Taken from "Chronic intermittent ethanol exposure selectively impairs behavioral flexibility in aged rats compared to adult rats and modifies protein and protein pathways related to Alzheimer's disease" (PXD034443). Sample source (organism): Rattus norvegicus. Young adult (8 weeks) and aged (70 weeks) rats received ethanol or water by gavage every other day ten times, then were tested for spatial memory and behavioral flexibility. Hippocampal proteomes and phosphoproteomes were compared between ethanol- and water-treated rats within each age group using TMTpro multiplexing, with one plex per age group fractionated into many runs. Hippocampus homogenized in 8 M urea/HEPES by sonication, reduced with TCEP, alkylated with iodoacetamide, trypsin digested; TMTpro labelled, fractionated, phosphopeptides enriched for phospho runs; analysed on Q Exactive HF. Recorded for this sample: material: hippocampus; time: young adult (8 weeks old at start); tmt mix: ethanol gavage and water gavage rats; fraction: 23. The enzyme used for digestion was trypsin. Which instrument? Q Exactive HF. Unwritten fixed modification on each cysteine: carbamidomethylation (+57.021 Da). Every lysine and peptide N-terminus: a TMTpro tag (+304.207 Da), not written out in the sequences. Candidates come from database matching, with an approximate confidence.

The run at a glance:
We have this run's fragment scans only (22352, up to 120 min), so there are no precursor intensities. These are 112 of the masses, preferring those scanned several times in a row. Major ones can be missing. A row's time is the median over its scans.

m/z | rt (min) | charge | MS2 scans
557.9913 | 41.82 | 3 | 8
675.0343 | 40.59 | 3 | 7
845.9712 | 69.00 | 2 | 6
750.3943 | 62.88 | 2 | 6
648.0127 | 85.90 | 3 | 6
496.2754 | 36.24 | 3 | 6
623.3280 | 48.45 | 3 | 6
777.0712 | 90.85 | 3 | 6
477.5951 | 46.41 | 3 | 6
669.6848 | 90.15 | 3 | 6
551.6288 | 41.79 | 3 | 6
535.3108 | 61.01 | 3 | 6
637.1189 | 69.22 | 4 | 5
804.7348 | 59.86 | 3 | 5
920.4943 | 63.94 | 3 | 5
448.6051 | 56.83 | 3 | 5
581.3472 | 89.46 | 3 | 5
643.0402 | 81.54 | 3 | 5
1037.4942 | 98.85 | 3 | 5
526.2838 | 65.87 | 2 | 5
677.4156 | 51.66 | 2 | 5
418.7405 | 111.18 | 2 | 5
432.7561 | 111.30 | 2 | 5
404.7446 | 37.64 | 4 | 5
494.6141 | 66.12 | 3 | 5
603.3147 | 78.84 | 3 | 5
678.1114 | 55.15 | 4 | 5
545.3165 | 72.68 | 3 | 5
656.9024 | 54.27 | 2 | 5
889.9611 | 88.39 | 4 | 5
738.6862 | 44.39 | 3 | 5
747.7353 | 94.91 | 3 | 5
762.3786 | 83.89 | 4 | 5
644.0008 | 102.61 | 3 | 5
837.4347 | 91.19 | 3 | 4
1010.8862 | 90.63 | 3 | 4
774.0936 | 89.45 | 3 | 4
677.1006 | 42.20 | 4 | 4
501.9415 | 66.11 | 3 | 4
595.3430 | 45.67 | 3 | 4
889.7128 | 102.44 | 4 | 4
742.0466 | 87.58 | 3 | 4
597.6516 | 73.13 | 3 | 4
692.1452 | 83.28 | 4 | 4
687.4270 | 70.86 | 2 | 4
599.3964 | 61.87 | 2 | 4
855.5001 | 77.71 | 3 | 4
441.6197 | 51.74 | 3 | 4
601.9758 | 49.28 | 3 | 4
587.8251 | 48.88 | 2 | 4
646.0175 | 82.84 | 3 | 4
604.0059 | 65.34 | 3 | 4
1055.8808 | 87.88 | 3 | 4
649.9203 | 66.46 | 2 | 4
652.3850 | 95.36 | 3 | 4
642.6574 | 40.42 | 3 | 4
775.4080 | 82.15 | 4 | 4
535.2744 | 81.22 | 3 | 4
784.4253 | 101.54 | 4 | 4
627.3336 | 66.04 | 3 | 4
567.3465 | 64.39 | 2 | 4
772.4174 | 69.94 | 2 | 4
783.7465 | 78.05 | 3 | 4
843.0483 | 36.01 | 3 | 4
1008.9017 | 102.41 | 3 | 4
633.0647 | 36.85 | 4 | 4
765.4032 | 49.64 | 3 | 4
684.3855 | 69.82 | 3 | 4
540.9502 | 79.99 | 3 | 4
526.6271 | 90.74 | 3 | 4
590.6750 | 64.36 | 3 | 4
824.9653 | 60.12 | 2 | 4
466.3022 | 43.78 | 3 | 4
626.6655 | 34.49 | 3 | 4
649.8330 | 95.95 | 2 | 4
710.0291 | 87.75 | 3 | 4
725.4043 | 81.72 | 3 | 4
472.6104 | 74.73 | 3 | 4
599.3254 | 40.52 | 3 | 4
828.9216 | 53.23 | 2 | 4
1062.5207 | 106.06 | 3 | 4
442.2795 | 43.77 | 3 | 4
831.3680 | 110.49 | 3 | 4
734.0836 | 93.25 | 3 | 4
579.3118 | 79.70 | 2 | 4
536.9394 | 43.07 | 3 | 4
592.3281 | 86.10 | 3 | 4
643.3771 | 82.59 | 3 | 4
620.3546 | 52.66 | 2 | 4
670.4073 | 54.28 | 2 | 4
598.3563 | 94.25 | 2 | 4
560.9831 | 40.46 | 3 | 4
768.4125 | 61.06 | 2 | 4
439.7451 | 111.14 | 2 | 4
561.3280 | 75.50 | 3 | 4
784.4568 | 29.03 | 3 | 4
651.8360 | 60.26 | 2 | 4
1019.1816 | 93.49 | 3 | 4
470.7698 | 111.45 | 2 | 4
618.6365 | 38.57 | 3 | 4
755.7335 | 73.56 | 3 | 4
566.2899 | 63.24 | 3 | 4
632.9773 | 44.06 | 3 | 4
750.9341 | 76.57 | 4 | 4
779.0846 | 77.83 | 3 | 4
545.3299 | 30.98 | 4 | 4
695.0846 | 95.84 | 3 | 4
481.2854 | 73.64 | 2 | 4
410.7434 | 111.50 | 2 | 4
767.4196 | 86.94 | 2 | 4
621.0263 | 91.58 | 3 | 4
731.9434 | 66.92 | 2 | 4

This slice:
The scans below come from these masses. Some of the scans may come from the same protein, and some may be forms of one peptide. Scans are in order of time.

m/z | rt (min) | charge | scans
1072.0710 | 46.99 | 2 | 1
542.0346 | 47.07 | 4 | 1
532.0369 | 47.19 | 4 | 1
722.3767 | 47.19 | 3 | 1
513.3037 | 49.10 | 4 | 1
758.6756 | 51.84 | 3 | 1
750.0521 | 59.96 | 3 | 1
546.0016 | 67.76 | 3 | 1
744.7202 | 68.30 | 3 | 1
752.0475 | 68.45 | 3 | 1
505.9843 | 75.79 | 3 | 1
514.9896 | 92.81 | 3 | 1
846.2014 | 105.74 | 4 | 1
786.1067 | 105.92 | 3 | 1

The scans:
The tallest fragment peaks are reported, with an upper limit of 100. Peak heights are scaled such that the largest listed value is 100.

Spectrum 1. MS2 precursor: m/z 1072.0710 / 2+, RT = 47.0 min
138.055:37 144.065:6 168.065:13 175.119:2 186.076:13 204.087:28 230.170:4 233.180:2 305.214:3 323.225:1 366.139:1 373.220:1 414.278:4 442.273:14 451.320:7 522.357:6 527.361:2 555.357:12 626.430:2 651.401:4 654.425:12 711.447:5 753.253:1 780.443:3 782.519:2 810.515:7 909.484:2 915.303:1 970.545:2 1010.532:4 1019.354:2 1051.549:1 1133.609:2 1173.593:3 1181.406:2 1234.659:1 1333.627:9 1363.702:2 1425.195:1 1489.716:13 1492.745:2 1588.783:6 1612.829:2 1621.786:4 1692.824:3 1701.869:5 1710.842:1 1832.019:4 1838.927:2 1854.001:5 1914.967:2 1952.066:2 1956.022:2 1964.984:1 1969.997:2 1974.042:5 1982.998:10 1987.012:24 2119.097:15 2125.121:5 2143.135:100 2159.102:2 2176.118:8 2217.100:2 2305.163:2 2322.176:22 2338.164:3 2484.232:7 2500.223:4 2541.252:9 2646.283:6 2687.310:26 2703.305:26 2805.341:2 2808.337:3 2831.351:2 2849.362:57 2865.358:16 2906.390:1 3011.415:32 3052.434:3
Fragment ions:
y1: 451.320
y2: 522.357
y3: 651.401
y4: 780.443
y5: 909.484
y6: 1010.532
y7: 1173.593
y8: 1333.627
y10: 1489.716
y11: 1588.783
y12: 1701.869
b1: 442.273
b2: 555.357
b3: 654.425
b4: 711.447
b5: 810.515
b6: 970.545
b7: 1133.609
b8: 1234.659
b9: 1363.702
b10: 1492.745
b11: 1621.786
b12: 1692.824
a1: 414.278
a2: 527.361
a3: 626.430
a5: 782.519
precursor: 2143.135
tag ion: 305.214
Suggested sequence: HLVGVCYTEEEAK
Estimated confidence: 0.99

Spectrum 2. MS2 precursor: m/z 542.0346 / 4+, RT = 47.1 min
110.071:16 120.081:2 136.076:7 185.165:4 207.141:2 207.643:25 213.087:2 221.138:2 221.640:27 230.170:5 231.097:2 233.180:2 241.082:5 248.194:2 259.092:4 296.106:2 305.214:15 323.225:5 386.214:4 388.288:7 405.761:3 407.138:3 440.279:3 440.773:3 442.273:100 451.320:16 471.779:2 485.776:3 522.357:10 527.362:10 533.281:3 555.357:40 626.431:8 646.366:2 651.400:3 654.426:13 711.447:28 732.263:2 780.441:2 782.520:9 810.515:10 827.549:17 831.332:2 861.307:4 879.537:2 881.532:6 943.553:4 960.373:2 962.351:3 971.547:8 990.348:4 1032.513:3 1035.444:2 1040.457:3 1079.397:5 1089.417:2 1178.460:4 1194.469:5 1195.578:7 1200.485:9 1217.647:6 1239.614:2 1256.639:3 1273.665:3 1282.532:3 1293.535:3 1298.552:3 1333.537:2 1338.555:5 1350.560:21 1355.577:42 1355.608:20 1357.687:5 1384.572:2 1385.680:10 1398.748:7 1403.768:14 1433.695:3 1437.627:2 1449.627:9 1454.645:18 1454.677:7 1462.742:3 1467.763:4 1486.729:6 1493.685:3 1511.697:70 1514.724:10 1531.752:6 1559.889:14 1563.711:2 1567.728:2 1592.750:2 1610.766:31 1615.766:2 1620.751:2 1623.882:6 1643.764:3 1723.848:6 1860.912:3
Compared with scan 1, the neutral mass is about 21.98 Da heavier. The peaks in common include that scan's b2, b3, b4, b5, y1, y2, y3 and y4. Moved by the same mass: that scan's b9 to 1385.680, b10 to 1514.724, b11 to 1643.764, y6 to 1032.513, y7 to 1195.578.
Fragment ions:
y1: 451.320
y2: 522.357
y3: 651.400
y4: 780.441
y6: 1032.513
y7: 1195.578
y8: 1355.608
y9: 1454.677
y10: 1511.697
y11: 1610.766
y12: 1723.848
b1: 442.273
b1²⁺: 221.640
b2: 555.357
b3: 654.426
b4: 711.447
b5: 810.515
b5²⁺: 405.761
b6²⁺: 485.776
b9: 1385.680
b10: 1514.724
b11: 1643.764
y10-H2O: 1493.685
y11-H2O: 1592.750
a2: 527.362
a3: 626.431
a5: 782.520
a9: 1357.687
a10: 1486.729
a11: 1615.766
int(EE-CO): 231.097
int(EE-H2O): 241.082
int(EE): 259.092
immonium H: 110.071
immonium Y: 136.076
tag ion: 305.214
Suggested sequence: HLVGVCYTEEEAK and a sodium ion in place of a proton (+21.982 Da), position not fixed by the fragments
Estimated confidence: 0.90

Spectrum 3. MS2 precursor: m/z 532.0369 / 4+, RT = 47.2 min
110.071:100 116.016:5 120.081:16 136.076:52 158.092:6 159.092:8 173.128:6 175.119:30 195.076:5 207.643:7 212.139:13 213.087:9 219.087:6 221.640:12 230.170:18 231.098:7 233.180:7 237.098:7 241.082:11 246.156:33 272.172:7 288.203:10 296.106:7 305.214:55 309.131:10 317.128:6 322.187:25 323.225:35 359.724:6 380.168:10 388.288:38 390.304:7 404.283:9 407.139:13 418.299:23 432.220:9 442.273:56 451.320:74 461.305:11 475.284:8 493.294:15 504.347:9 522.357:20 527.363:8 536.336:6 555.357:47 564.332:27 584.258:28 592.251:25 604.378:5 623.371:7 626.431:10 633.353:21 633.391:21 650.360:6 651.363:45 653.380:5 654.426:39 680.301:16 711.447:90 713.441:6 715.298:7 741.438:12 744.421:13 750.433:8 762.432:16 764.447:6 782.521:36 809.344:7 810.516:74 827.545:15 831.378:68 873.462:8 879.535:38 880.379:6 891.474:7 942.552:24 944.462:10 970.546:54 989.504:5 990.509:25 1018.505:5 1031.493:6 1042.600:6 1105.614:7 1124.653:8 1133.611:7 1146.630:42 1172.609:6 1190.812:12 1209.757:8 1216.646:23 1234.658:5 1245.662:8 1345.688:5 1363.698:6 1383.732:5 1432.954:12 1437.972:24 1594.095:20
Against scan 1, the neutral mass is about 18.01 Da lighter. Recurring here: scan 1's b4, b5, b6, b7, b8, b9, y1 and y2. Moved by the same mass: scan 1's y3 to 633.391, y4 to 762.432, y5 to 891.474.
Fragment ions:
y1: 451.320
y2: 522.357
y3: 633.391
y4: 762.432
y5: 891.474
b1: 442.273
b1²⁺: 221.640
b2: 555.357
b3: 654.426
b4: 711.447
b5: 810.516
b6: 970.546
b7: 1133.611
b8: 1234.658
b9: 1363.698
y2-H2O: 504.347
y4-H2O: 744.421
y5-H2O: 873.462
b8-H2O: 1216.646
b9-H2O: 1345.688
a2: 527.363
a3: 626.431
a5: 782.521
a6: 942.552
a7: 1105.614
int(GVC): 317.128
immonium H: 110.071
immonium Y: 136.076
tag ion: 305.214
Suggested sequence: HLVGVCYTEEE(-18.01)AK
Estimated confidence: 0.70
Lower-ranked matches: HLVGVCYTEE(-18.01)EAK, probability 0.20
Too few site-determining ions to place the modification firmly.

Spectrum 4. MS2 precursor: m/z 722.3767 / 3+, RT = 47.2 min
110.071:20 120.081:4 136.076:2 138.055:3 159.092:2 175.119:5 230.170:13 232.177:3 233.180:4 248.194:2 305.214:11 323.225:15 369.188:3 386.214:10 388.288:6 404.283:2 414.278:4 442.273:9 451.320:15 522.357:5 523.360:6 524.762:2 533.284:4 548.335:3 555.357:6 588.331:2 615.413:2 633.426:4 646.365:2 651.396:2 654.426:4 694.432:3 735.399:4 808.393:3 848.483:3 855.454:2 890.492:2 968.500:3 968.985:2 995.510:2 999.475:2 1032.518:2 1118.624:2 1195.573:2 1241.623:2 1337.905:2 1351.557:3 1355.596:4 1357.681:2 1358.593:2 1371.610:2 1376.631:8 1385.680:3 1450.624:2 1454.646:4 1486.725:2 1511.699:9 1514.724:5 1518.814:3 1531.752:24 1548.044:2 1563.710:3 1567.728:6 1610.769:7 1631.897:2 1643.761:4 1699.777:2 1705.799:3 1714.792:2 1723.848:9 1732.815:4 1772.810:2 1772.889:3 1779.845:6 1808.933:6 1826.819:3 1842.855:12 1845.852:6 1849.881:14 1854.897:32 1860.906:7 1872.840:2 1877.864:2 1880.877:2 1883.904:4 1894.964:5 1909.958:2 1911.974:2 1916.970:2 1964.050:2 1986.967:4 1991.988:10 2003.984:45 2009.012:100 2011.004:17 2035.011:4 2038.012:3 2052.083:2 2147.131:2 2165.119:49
Same neutral mass as scan 2, in a different charge state and at about the same time. The peaks in common include that scan's y2, y3, y6, y7, y8, y10, y11 and y12.
Fragment ions:
y1: 451.320
y2: 522.357
y3: 651.396
y6: 1032.518
y7: 1195.573
y8: 1355.596
y10: 1511.699
y11: 1610.769
y12: 1723.848
b1: 442.273
b2: 555.357
b3: 654.426
b9: 1385.680
b10: 1514.724
b11: 1643.761
b12: 1714.792
a1: 414.278
a9: 1357.681
a10: 1486.725
precursor: 2165.119
immonium H: 110.071
immonium Y: 136.076
tag ion: 305.214
Suggested sequence: HLVGVCYTEEEAK with a sodium ion in place of a proton (+21.982 Da); the site is not settled
Estimated confidence: 0.90

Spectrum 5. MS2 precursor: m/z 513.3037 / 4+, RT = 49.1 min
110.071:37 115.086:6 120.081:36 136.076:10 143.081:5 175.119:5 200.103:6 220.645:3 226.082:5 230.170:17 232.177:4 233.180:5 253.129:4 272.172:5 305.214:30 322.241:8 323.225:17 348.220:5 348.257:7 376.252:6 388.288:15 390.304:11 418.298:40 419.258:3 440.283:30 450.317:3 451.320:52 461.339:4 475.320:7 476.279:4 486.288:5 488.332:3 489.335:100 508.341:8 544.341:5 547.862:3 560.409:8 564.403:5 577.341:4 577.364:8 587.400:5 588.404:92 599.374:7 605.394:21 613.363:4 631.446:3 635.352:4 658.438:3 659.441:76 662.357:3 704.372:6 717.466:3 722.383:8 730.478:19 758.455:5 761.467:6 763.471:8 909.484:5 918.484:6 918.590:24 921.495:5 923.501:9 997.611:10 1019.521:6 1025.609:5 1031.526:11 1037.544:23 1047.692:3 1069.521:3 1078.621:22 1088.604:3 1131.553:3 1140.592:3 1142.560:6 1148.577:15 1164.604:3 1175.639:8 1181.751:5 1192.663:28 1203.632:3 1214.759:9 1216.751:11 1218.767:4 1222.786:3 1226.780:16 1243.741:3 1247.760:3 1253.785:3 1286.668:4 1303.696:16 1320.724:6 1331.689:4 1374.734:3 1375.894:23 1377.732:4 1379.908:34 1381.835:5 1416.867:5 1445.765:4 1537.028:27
Fragment ions:
y1: 451.320
y2: 508.341
y3: 605.394
y5²⁺: 547.862
y6: 1181.751
b1: 418.298
b2: 475.320
b3: 635.352
b4: 722.383
b4-H2O: 704.372
a1: 390.304
immonium F: 120.081
tag ion: 305.214
Suggested sequence: LGCSFSGKPGK
Estimated confidence: 0.99

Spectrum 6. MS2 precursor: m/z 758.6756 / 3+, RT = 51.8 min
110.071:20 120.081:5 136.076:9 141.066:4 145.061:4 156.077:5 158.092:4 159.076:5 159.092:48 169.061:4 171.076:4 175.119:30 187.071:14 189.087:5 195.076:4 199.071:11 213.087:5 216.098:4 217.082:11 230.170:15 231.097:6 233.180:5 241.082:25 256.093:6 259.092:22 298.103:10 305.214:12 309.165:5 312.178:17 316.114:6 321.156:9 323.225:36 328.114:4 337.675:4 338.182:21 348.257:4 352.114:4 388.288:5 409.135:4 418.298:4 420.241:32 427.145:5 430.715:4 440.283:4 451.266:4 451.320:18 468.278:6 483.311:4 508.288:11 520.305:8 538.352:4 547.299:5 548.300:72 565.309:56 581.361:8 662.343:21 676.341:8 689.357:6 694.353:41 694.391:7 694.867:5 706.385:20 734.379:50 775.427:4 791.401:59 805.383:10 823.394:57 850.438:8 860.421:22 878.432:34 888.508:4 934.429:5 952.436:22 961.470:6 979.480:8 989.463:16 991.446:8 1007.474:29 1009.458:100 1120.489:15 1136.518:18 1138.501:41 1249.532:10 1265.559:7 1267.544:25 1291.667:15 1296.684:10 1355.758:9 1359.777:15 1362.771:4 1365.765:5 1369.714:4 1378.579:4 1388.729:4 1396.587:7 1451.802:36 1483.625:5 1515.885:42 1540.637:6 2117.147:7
Fragment ions:
y1: 175.119
y2: 338.182
y3: 451.266
y4: 508.288
y5: 565.309
y6: 694.353
y7: 823.394
y8: 952.436
y9: 1009.458
y10: 1138.501
y11: 1267.544
y12: 1396.587
y13: 1483.625
y14: 1540.637
b1: 420.241
b2: 548.300
b3: 734.379
b4: 791.401
b5: 878.432
b6: 1007.474
b7: 1136.518
b8: 1265.559
y1-NH3: 158.092
y2-NH3: 321.156
y6-H2O: 676.341
y7-H2O: 805.383
y8-H2O: 934.429
y9-H2O: 991.446
y10-H2O: 1120.489
y11-H2O: 1249.532
y12-H2O: 1378.579
b5-H2O: 860.421
b6-H2O: 989.463
a2: 520.305
a3: 706.385
a5: 850.438
a6: 979.480
int(GS): 145.061
int(EG-CO): 159.076
int(EG-H2O): 169.061
int(EG): 187.071
int(SE-CO): 189.087
int(SE-H2O): 199.071
int(SE): 217.082
int(EE-CO): 231.097
int(EE-H2O): 241.082
int(EE): 259.092
int(EEG-H2O): 298.103
int(EEG): 316.114
immonium Y: 136.076
immonium W: 159.092
tag ion: 305.214
Suggested sequence: DQWGSEEEGEEEGGIYR
Estimated confidence: 0.99

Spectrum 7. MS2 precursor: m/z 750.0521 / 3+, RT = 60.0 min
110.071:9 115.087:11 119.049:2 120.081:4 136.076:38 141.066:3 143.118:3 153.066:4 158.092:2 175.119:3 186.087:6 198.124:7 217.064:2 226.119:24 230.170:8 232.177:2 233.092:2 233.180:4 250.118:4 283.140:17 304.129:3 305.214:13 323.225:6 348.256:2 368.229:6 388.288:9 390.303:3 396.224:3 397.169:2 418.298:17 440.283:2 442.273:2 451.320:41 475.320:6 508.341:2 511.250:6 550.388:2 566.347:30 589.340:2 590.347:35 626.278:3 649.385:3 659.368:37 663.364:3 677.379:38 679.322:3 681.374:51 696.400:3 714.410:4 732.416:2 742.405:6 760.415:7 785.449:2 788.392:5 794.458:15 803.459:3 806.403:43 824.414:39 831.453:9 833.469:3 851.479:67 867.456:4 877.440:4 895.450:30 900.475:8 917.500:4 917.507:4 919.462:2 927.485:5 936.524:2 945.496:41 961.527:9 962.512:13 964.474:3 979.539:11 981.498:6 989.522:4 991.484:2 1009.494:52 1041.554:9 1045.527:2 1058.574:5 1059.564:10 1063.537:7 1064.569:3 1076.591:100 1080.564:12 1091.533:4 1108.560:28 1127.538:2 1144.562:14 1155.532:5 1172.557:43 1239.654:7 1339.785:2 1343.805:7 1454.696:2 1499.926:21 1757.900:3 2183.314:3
Fragment ions:
y1: 451.320
y2: 566.347
y3: 681.374
y4: 794.458
y5: 851.479
y6: 979.539
y7: 1076.591
y8: 1239.654
b1: 418.298
b2: 475.320
b3: 590.347
b4: 677.379
b5: 824.414
b6: 895.450
b7: 1009.494
b8: 1172.557
b11: 1454.696
y3-H2O: 663.364
y5-H2O: 833.469
y6-H2O: 961.527
y6-NH3: 962.512
y7-H2O: 1058.574
y7-NH3: 1059.564
b4-H2O: 659.368
b5-CH4SO: 760.415
b5-H2O: 806.403
b6-CH4SO: 831.453
b6-H2O: 877.440
b7-CH4SO: 945.496
b7-H2O: 991.484
b8-CH4SO: 1108.560
b8-NH3: 1155.532
a1: 390.303
a4: 649.385
a6: 867.456
a7: 981.498
a8: 1144.562
int(AN-CO): 158.092
int(AN): 186.087
int(PQ-CO): 198.124
int(PQ): 226.119
int(PQG): 283.140
int(PQGL): 396.224
int(PQGLD): 511.250
int(PQGLDD): 626.278
immonium Y: 136.076
tag ion: 305.214
Suggested sequence: LGDSM(+15.99)ANYPQGLDDK
Estimated confidence: 0.99

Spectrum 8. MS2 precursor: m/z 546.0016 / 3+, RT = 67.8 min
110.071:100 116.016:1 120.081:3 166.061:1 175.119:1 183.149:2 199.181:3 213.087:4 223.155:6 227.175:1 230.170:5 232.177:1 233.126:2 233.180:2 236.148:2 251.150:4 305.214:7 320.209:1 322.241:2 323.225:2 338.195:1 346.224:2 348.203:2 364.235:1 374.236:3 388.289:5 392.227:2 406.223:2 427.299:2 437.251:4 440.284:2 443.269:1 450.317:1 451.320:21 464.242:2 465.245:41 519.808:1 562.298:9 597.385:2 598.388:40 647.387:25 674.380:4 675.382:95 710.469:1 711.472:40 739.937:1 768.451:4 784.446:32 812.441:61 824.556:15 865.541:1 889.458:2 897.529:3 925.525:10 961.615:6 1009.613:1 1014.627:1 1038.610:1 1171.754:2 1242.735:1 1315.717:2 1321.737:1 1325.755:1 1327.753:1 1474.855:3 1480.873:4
Fragment ions:
y1: 451.320
y2: 598.388
y3: 711.472
y4: 824.556
y5: 961.615
y7: 1171.754
b1: 465.245
b2: 562.298
b3: 675.382
b4: 812.441
b5: 925.525
b6: 1038.610
b6²⁺: 519.808
a1: 437.251
a3: 647.387
a4: 784.446
a5: 897.529
int(II-CO): 199.181
int(LH-CO): 223.155
int(II): 227.175
int(LH): 251.150
int(PLH): 348.203
int(LHI): 364.235
immonium H: 110.071
immonium F: 120.081
tag ion: 305.214
Suggested sequence: CPLHIIFK
Estimated confidence: 0.99

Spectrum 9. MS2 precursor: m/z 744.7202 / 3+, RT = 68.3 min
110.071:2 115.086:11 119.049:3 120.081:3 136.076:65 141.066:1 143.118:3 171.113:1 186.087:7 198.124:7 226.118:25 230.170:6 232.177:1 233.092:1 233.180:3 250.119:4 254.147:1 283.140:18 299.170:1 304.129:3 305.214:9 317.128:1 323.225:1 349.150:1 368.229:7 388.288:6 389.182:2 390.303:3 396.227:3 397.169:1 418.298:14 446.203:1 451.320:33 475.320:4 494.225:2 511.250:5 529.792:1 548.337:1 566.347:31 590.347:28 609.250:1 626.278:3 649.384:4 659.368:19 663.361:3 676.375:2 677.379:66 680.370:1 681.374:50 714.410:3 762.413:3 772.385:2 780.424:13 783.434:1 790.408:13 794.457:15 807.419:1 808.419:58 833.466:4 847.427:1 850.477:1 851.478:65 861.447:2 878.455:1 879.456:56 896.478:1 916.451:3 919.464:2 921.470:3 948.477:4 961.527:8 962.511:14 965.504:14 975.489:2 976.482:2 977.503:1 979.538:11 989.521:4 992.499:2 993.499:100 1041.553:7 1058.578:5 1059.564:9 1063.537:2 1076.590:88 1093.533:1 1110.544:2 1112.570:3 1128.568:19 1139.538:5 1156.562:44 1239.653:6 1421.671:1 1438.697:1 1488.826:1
Compared with scan 7, the neutral mass is about 16.00 Da lighter. Recurring here: that scan's y1, y2, y3, y4, y5, y6, y7 and y8. Moved by the same mass: scan 7's b5 to 808.419, b6 to 879.456, b7 to 993.499, b8 to 1156.562, b11 to 1438.697.
Fragment ions:
y1: 451.320
y2: 566.347
y3: 681.374
y4: 794.457
y5: 851.478
y6: 979.538
y7: 1076.590
y8: 1239.653
b1: 418.298
b2: 475.320
b3: 590.347
b4: 677.379
b5: 808.419
b6: 879.456
b7: 993.499
b8: 1156.562
b11: 1438.697
y2-H2O: 548.337
y3-H2O: 663.361
y5-H2O: 833.466
y6-H2O: 961.527
y6-NH3: 962.511
y7-H2O: 1058.578
y7-NH3: 1059.564
y7-H2O²⁺: 529.792
b4-H2O: 659.368
b5-H2O: 790.408
b6-H2O: 861.447
b7-H2O: 975.489
b7-NH3: 976.482
b8-NH3: 1139.538
b11-NH3: 1421.671
a1: 390.303
a4: 649.384
a5: 780.424
a7: 965.504
a8: 1128.568
int(GL-CO): 143.118
int(GL): 171.113
int(AN): 186.087
int(PQ-CO): 198.124
int(PQ): 226.118
int(PQG): 283.140
int(QGL): 299.170
int(MAN): 317.128
int(ANY): 349.150
int(YPQ): 389.182
int(PQGL): 396.227
int(ANYP): 446.203
int(PQGLD): 511.250
int(PQGLDD): 626.278
immonium Y: 136.076
tag ion: 305.214
Suggested sequence: LGDSMANYPQGLDDK
Estimated confidence: 0.99

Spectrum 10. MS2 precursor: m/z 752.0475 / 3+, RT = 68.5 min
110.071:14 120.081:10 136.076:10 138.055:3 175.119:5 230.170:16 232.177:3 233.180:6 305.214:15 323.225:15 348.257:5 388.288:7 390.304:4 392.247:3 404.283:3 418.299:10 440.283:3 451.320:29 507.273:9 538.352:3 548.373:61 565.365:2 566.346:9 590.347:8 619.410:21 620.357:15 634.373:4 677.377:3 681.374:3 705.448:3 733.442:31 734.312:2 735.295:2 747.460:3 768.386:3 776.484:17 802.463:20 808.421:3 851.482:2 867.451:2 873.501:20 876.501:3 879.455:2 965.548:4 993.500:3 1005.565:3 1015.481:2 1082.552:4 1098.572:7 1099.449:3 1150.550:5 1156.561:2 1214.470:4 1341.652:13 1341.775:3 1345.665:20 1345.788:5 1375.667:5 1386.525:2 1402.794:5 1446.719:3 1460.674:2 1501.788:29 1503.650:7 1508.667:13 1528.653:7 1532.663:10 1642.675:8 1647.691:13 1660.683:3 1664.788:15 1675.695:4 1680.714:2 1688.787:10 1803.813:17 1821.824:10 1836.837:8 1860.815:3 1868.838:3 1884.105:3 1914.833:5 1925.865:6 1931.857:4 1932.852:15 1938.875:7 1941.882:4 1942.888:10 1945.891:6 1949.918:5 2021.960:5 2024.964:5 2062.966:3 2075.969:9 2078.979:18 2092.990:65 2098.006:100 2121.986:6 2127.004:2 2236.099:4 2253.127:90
Fragment ions: none made
Suggested sequence: unassigned

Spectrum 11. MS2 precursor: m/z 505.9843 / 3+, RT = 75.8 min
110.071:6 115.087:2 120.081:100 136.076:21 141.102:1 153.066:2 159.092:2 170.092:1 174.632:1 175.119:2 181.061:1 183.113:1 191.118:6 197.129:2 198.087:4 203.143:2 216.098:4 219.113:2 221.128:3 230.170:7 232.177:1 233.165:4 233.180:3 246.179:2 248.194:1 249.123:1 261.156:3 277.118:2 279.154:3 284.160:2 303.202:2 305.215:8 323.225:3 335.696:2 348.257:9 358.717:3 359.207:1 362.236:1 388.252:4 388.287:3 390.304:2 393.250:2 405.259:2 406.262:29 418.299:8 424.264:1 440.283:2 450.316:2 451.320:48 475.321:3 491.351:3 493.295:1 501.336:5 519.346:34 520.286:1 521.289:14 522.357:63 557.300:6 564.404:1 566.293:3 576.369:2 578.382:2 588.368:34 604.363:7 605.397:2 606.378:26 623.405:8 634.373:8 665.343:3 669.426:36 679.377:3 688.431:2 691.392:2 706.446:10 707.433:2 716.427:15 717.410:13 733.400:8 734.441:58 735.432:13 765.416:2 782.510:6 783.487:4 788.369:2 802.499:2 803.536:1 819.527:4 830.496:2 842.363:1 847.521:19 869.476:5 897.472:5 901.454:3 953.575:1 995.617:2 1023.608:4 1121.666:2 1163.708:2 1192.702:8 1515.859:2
Fragment ions:
y1: 451.320
y2: 522.357
y3: 669.426
y4: 782.510
b1: 406.262
b2: 519.346
b3: 606.378
b4: 734.441
b5: 847.521
b2-H2O: 501.336
b3-H2O: 588.368
b4-H2O: 716.427
b4-NH3: 717.410
b5-NH3: 830.496
a2: 491.351
a3: 578.382
a4: 706.446
a5: 819.527
int(FA-CO): 191.118
int(SQ-H2O): 198.087
int(SQ): 216.098
int(FA): 219.113
immonium F: 120.081
tag ion: 305.215
Suggested sequence: TISQLFAK
Estimated confidence: 0.99

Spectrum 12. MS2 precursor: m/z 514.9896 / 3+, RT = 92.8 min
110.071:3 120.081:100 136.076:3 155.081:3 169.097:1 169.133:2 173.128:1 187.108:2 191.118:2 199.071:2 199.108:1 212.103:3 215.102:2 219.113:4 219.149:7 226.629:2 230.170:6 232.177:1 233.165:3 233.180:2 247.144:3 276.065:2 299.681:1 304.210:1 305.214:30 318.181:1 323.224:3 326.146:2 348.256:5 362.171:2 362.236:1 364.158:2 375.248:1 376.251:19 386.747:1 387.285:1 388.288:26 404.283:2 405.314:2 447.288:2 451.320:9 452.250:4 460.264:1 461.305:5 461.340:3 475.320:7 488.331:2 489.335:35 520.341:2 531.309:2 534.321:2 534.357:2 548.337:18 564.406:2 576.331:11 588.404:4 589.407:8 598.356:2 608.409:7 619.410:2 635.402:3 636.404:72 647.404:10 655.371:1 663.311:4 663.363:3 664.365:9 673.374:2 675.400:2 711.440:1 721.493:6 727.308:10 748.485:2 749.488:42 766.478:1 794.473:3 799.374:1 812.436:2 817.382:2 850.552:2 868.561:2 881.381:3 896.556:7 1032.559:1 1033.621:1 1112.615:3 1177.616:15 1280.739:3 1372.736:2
Fragment ions:
y1: 451.320
y2: 548.337
y3: 647.404
y4: 794.473
b1: 376.251
b2: 489.335
b3: 636.404
b4: 749.488
b5: 896.556
y2-NH3: 531.309
a1: 348.256
a2: 461.340
a3: 608.409
a4: 721.493
a5: 868.561
int(FV-CO): 219.149
int(FV): 247.144
immonium F: 120.081
tag ion: 305.214
Suggested sequence: AIFLFVD(-18.01)K
Estimated confidence: 0.90

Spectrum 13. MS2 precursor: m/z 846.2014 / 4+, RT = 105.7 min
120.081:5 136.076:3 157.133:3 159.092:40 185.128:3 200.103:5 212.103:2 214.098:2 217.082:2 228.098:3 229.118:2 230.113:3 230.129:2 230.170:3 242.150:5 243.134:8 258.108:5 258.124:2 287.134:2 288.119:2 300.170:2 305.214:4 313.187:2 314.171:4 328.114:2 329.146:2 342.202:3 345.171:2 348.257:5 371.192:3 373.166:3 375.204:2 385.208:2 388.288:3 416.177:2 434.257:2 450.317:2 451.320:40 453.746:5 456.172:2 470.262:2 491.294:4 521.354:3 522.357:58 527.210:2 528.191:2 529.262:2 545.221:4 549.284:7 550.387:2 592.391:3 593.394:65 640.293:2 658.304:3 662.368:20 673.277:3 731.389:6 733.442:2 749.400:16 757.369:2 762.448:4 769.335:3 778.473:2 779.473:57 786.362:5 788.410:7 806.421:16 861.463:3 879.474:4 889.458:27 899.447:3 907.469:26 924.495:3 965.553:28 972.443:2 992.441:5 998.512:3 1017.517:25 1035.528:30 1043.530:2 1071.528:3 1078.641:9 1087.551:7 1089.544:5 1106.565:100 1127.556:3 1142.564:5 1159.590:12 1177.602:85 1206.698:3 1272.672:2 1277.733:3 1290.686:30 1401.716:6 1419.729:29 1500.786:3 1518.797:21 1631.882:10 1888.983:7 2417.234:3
Fragment ions:
y1: 451.320
y2: 522.357
y3: 593.394
y4: 779.473
y5: 965.553
y6: 1078.641
y7: 1206.698
y8: 1277.733
b1: 434.257
b2: 549.284
b3: 662.368
b4: 749.400
b5: 806.421
b6: 907.469
b7: 1035.528
b8: 1106.565
b9: 1177.602
b10: 1290.686
b11: 1419.729
b12: 1518.797
b13: 1631.882
b15: 1888.983
b20: 2417.234
y4-NH3: 762.448
b4-H2O: 731.389
b5-H2O: 788.410
b6-H2O: 889.458
b7-H2O: 1017.517
b8-NH3: 1089.544
b9-H2O: 1159.590
b10-H2O: 1272.672
b11-H2O: 1401.716
b12-H2O: 1500.786
a6: 879.474
int(AL-CO): 157.133
int(AL): 185.128
int(QA): 200.103
int(TQ-H2O): 212.103
int(ES): 217.082
int(DL): 229.118
int(TQ): 230.113
int(WA-CO): 230.129
int(IQ): 242.150
int(LE): 243.134
int(QE): 258.108
int(WA): 258.124
int(GTQ): 287.134
int(SEA): 288.119
int(LW): 300.170
int(AQL): 313.187
int(ALE): 314.171
int(EAQ): 329.146
int(LEV): 342.202
int(WW-CO): 345.171
int(IQE): 371.192
int(WW): 373.166
int(AALE): 385.208
int(SEAQ): 416.177
int(EVIQ): 470.262
immonium W: 159.092
tag ion: 305.214
Suggested sequence: EDLSGTQAALEVIQESEAQLWWAAK
Estimated confidence: 0.99

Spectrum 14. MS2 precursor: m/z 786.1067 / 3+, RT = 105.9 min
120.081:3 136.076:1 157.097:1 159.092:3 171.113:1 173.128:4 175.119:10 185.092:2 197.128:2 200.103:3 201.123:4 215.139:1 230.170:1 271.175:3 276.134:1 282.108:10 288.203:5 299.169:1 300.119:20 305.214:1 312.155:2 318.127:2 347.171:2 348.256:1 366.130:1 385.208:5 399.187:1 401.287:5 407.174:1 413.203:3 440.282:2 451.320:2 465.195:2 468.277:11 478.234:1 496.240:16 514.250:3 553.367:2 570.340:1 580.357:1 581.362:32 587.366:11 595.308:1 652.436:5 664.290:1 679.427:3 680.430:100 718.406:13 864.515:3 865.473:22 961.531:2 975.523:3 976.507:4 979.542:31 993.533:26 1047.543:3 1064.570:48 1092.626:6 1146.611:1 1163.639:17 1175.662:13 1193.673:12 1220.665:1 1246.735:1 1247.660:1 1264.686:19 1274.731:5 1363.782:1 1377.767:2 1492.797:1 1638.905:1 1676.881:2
Fragment ions:
y1: 175.119
y2: 288.203
y3: 401.287
y4: 587.366
y5: 718.406
y6: 865.473
y7: 993.533
y8: 1064.570
y9: 1163.639
y10: 1264.686
y11: 1377.767
y12: 1492.797
y14: 1676.881
b1: 468.277
b2: 581.362
b3: 680.430
b5: 864.515
b6: 979.542
b7: 1092.626
b8: 1193.673
b10: 1363.782
b12: 1638.905
y2-NH3: 271.175
y4-NH3: 570.340
y7-NH3: 976.507
y8-NH3: 1047.543
y9-NH3: 1146.611
y10-NH3: 1247.660
b6-H2O: 961.531
b8-H2O: 1175.662
b9-H2O: 1274.731
a1: 440.282
a2: 553.367
a3: 652.436
int(PS-CO): 157.097
int(VA): 171.113
int(TV-CO): 173.128
int(PS): 185.092
int(VP): 197.128
int(AQ): 200.103
int(TV): 201.123
int(IT): 215.139
int(QF): 276.134
int(PSD-H2O): 282.108
int(VAQ): 299.169
int(PSD): 300.119
int(MW): 318.127
int(AQF): 347.171
int(VPSD): 399.187
int(QFM): 407.174
int(PSDI): 413.203
int(FMW): 465.195
int(PSDIT): 514.250
immonium F: 120.081
immonium Y: 136.076
immonium W: 159.092
tag ion: 305.214
Suggested sequence: YLVPSDITVAQFMWIIR
Estimated confidence: 0.99

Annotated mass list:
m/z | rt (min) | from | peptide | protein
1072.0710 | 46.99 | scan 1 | HLVGVCYTEEEAK | Cyc1
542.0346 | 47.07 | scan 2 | HLVGVCYTEEEAK and a sodium ion in place of a proton (+21.982 Da), position not fixed by the fragments | Cyc1
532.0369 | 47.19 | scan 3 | HLVGVCYTEEE(-18.01)AK (site uncertain) | Cyc1
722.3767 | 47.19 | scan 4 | HLVGVCYTEEEAK with a sodium ion in place of a proton (+21.982 Da) (unlocalised) | Cyc1
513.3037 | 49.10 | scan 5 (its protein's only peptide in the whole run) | LGCSFSGKPGK | Caly (rests on one peptide)
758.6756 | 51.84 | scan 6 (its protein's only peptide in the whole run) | DQWGSEEEGEEEGGIYR | Cdc42ep4 (rests on one peptide)
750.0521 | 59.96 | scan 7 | LGDSM(+15.99)ANYPQGLDDK | Nrn1
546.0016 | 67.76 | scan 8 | CPLHIIFK | Pfkfb2
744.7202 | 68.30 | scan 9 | LGDSMANYPQGLDDK | Nrn1
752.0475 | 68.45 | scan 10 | unlabelled | -
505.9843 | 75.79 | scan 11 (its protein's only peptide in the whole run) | TISQLFAK | Amot (rests on one peptide)
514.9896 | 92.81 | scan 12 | AIFLFVD(-18.01)K | Gabarapl2
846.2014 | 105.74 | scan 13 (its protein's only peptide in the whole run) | EDLSGTQAALEVIQESEAQLWWAAK | Cfap298 (rests on one peptide)
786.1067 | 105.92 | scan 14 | YLVPSDITVAQFMWIIR | Gabarapl2

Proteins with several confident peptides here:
- Scans 12 and 14: 2 peptides of Gamma-aminobutyric acid receptor-associated protein-like 2 (Gabarapl2, P60522). These scans cover residues 49-65 and 75-82 of its 117 residues.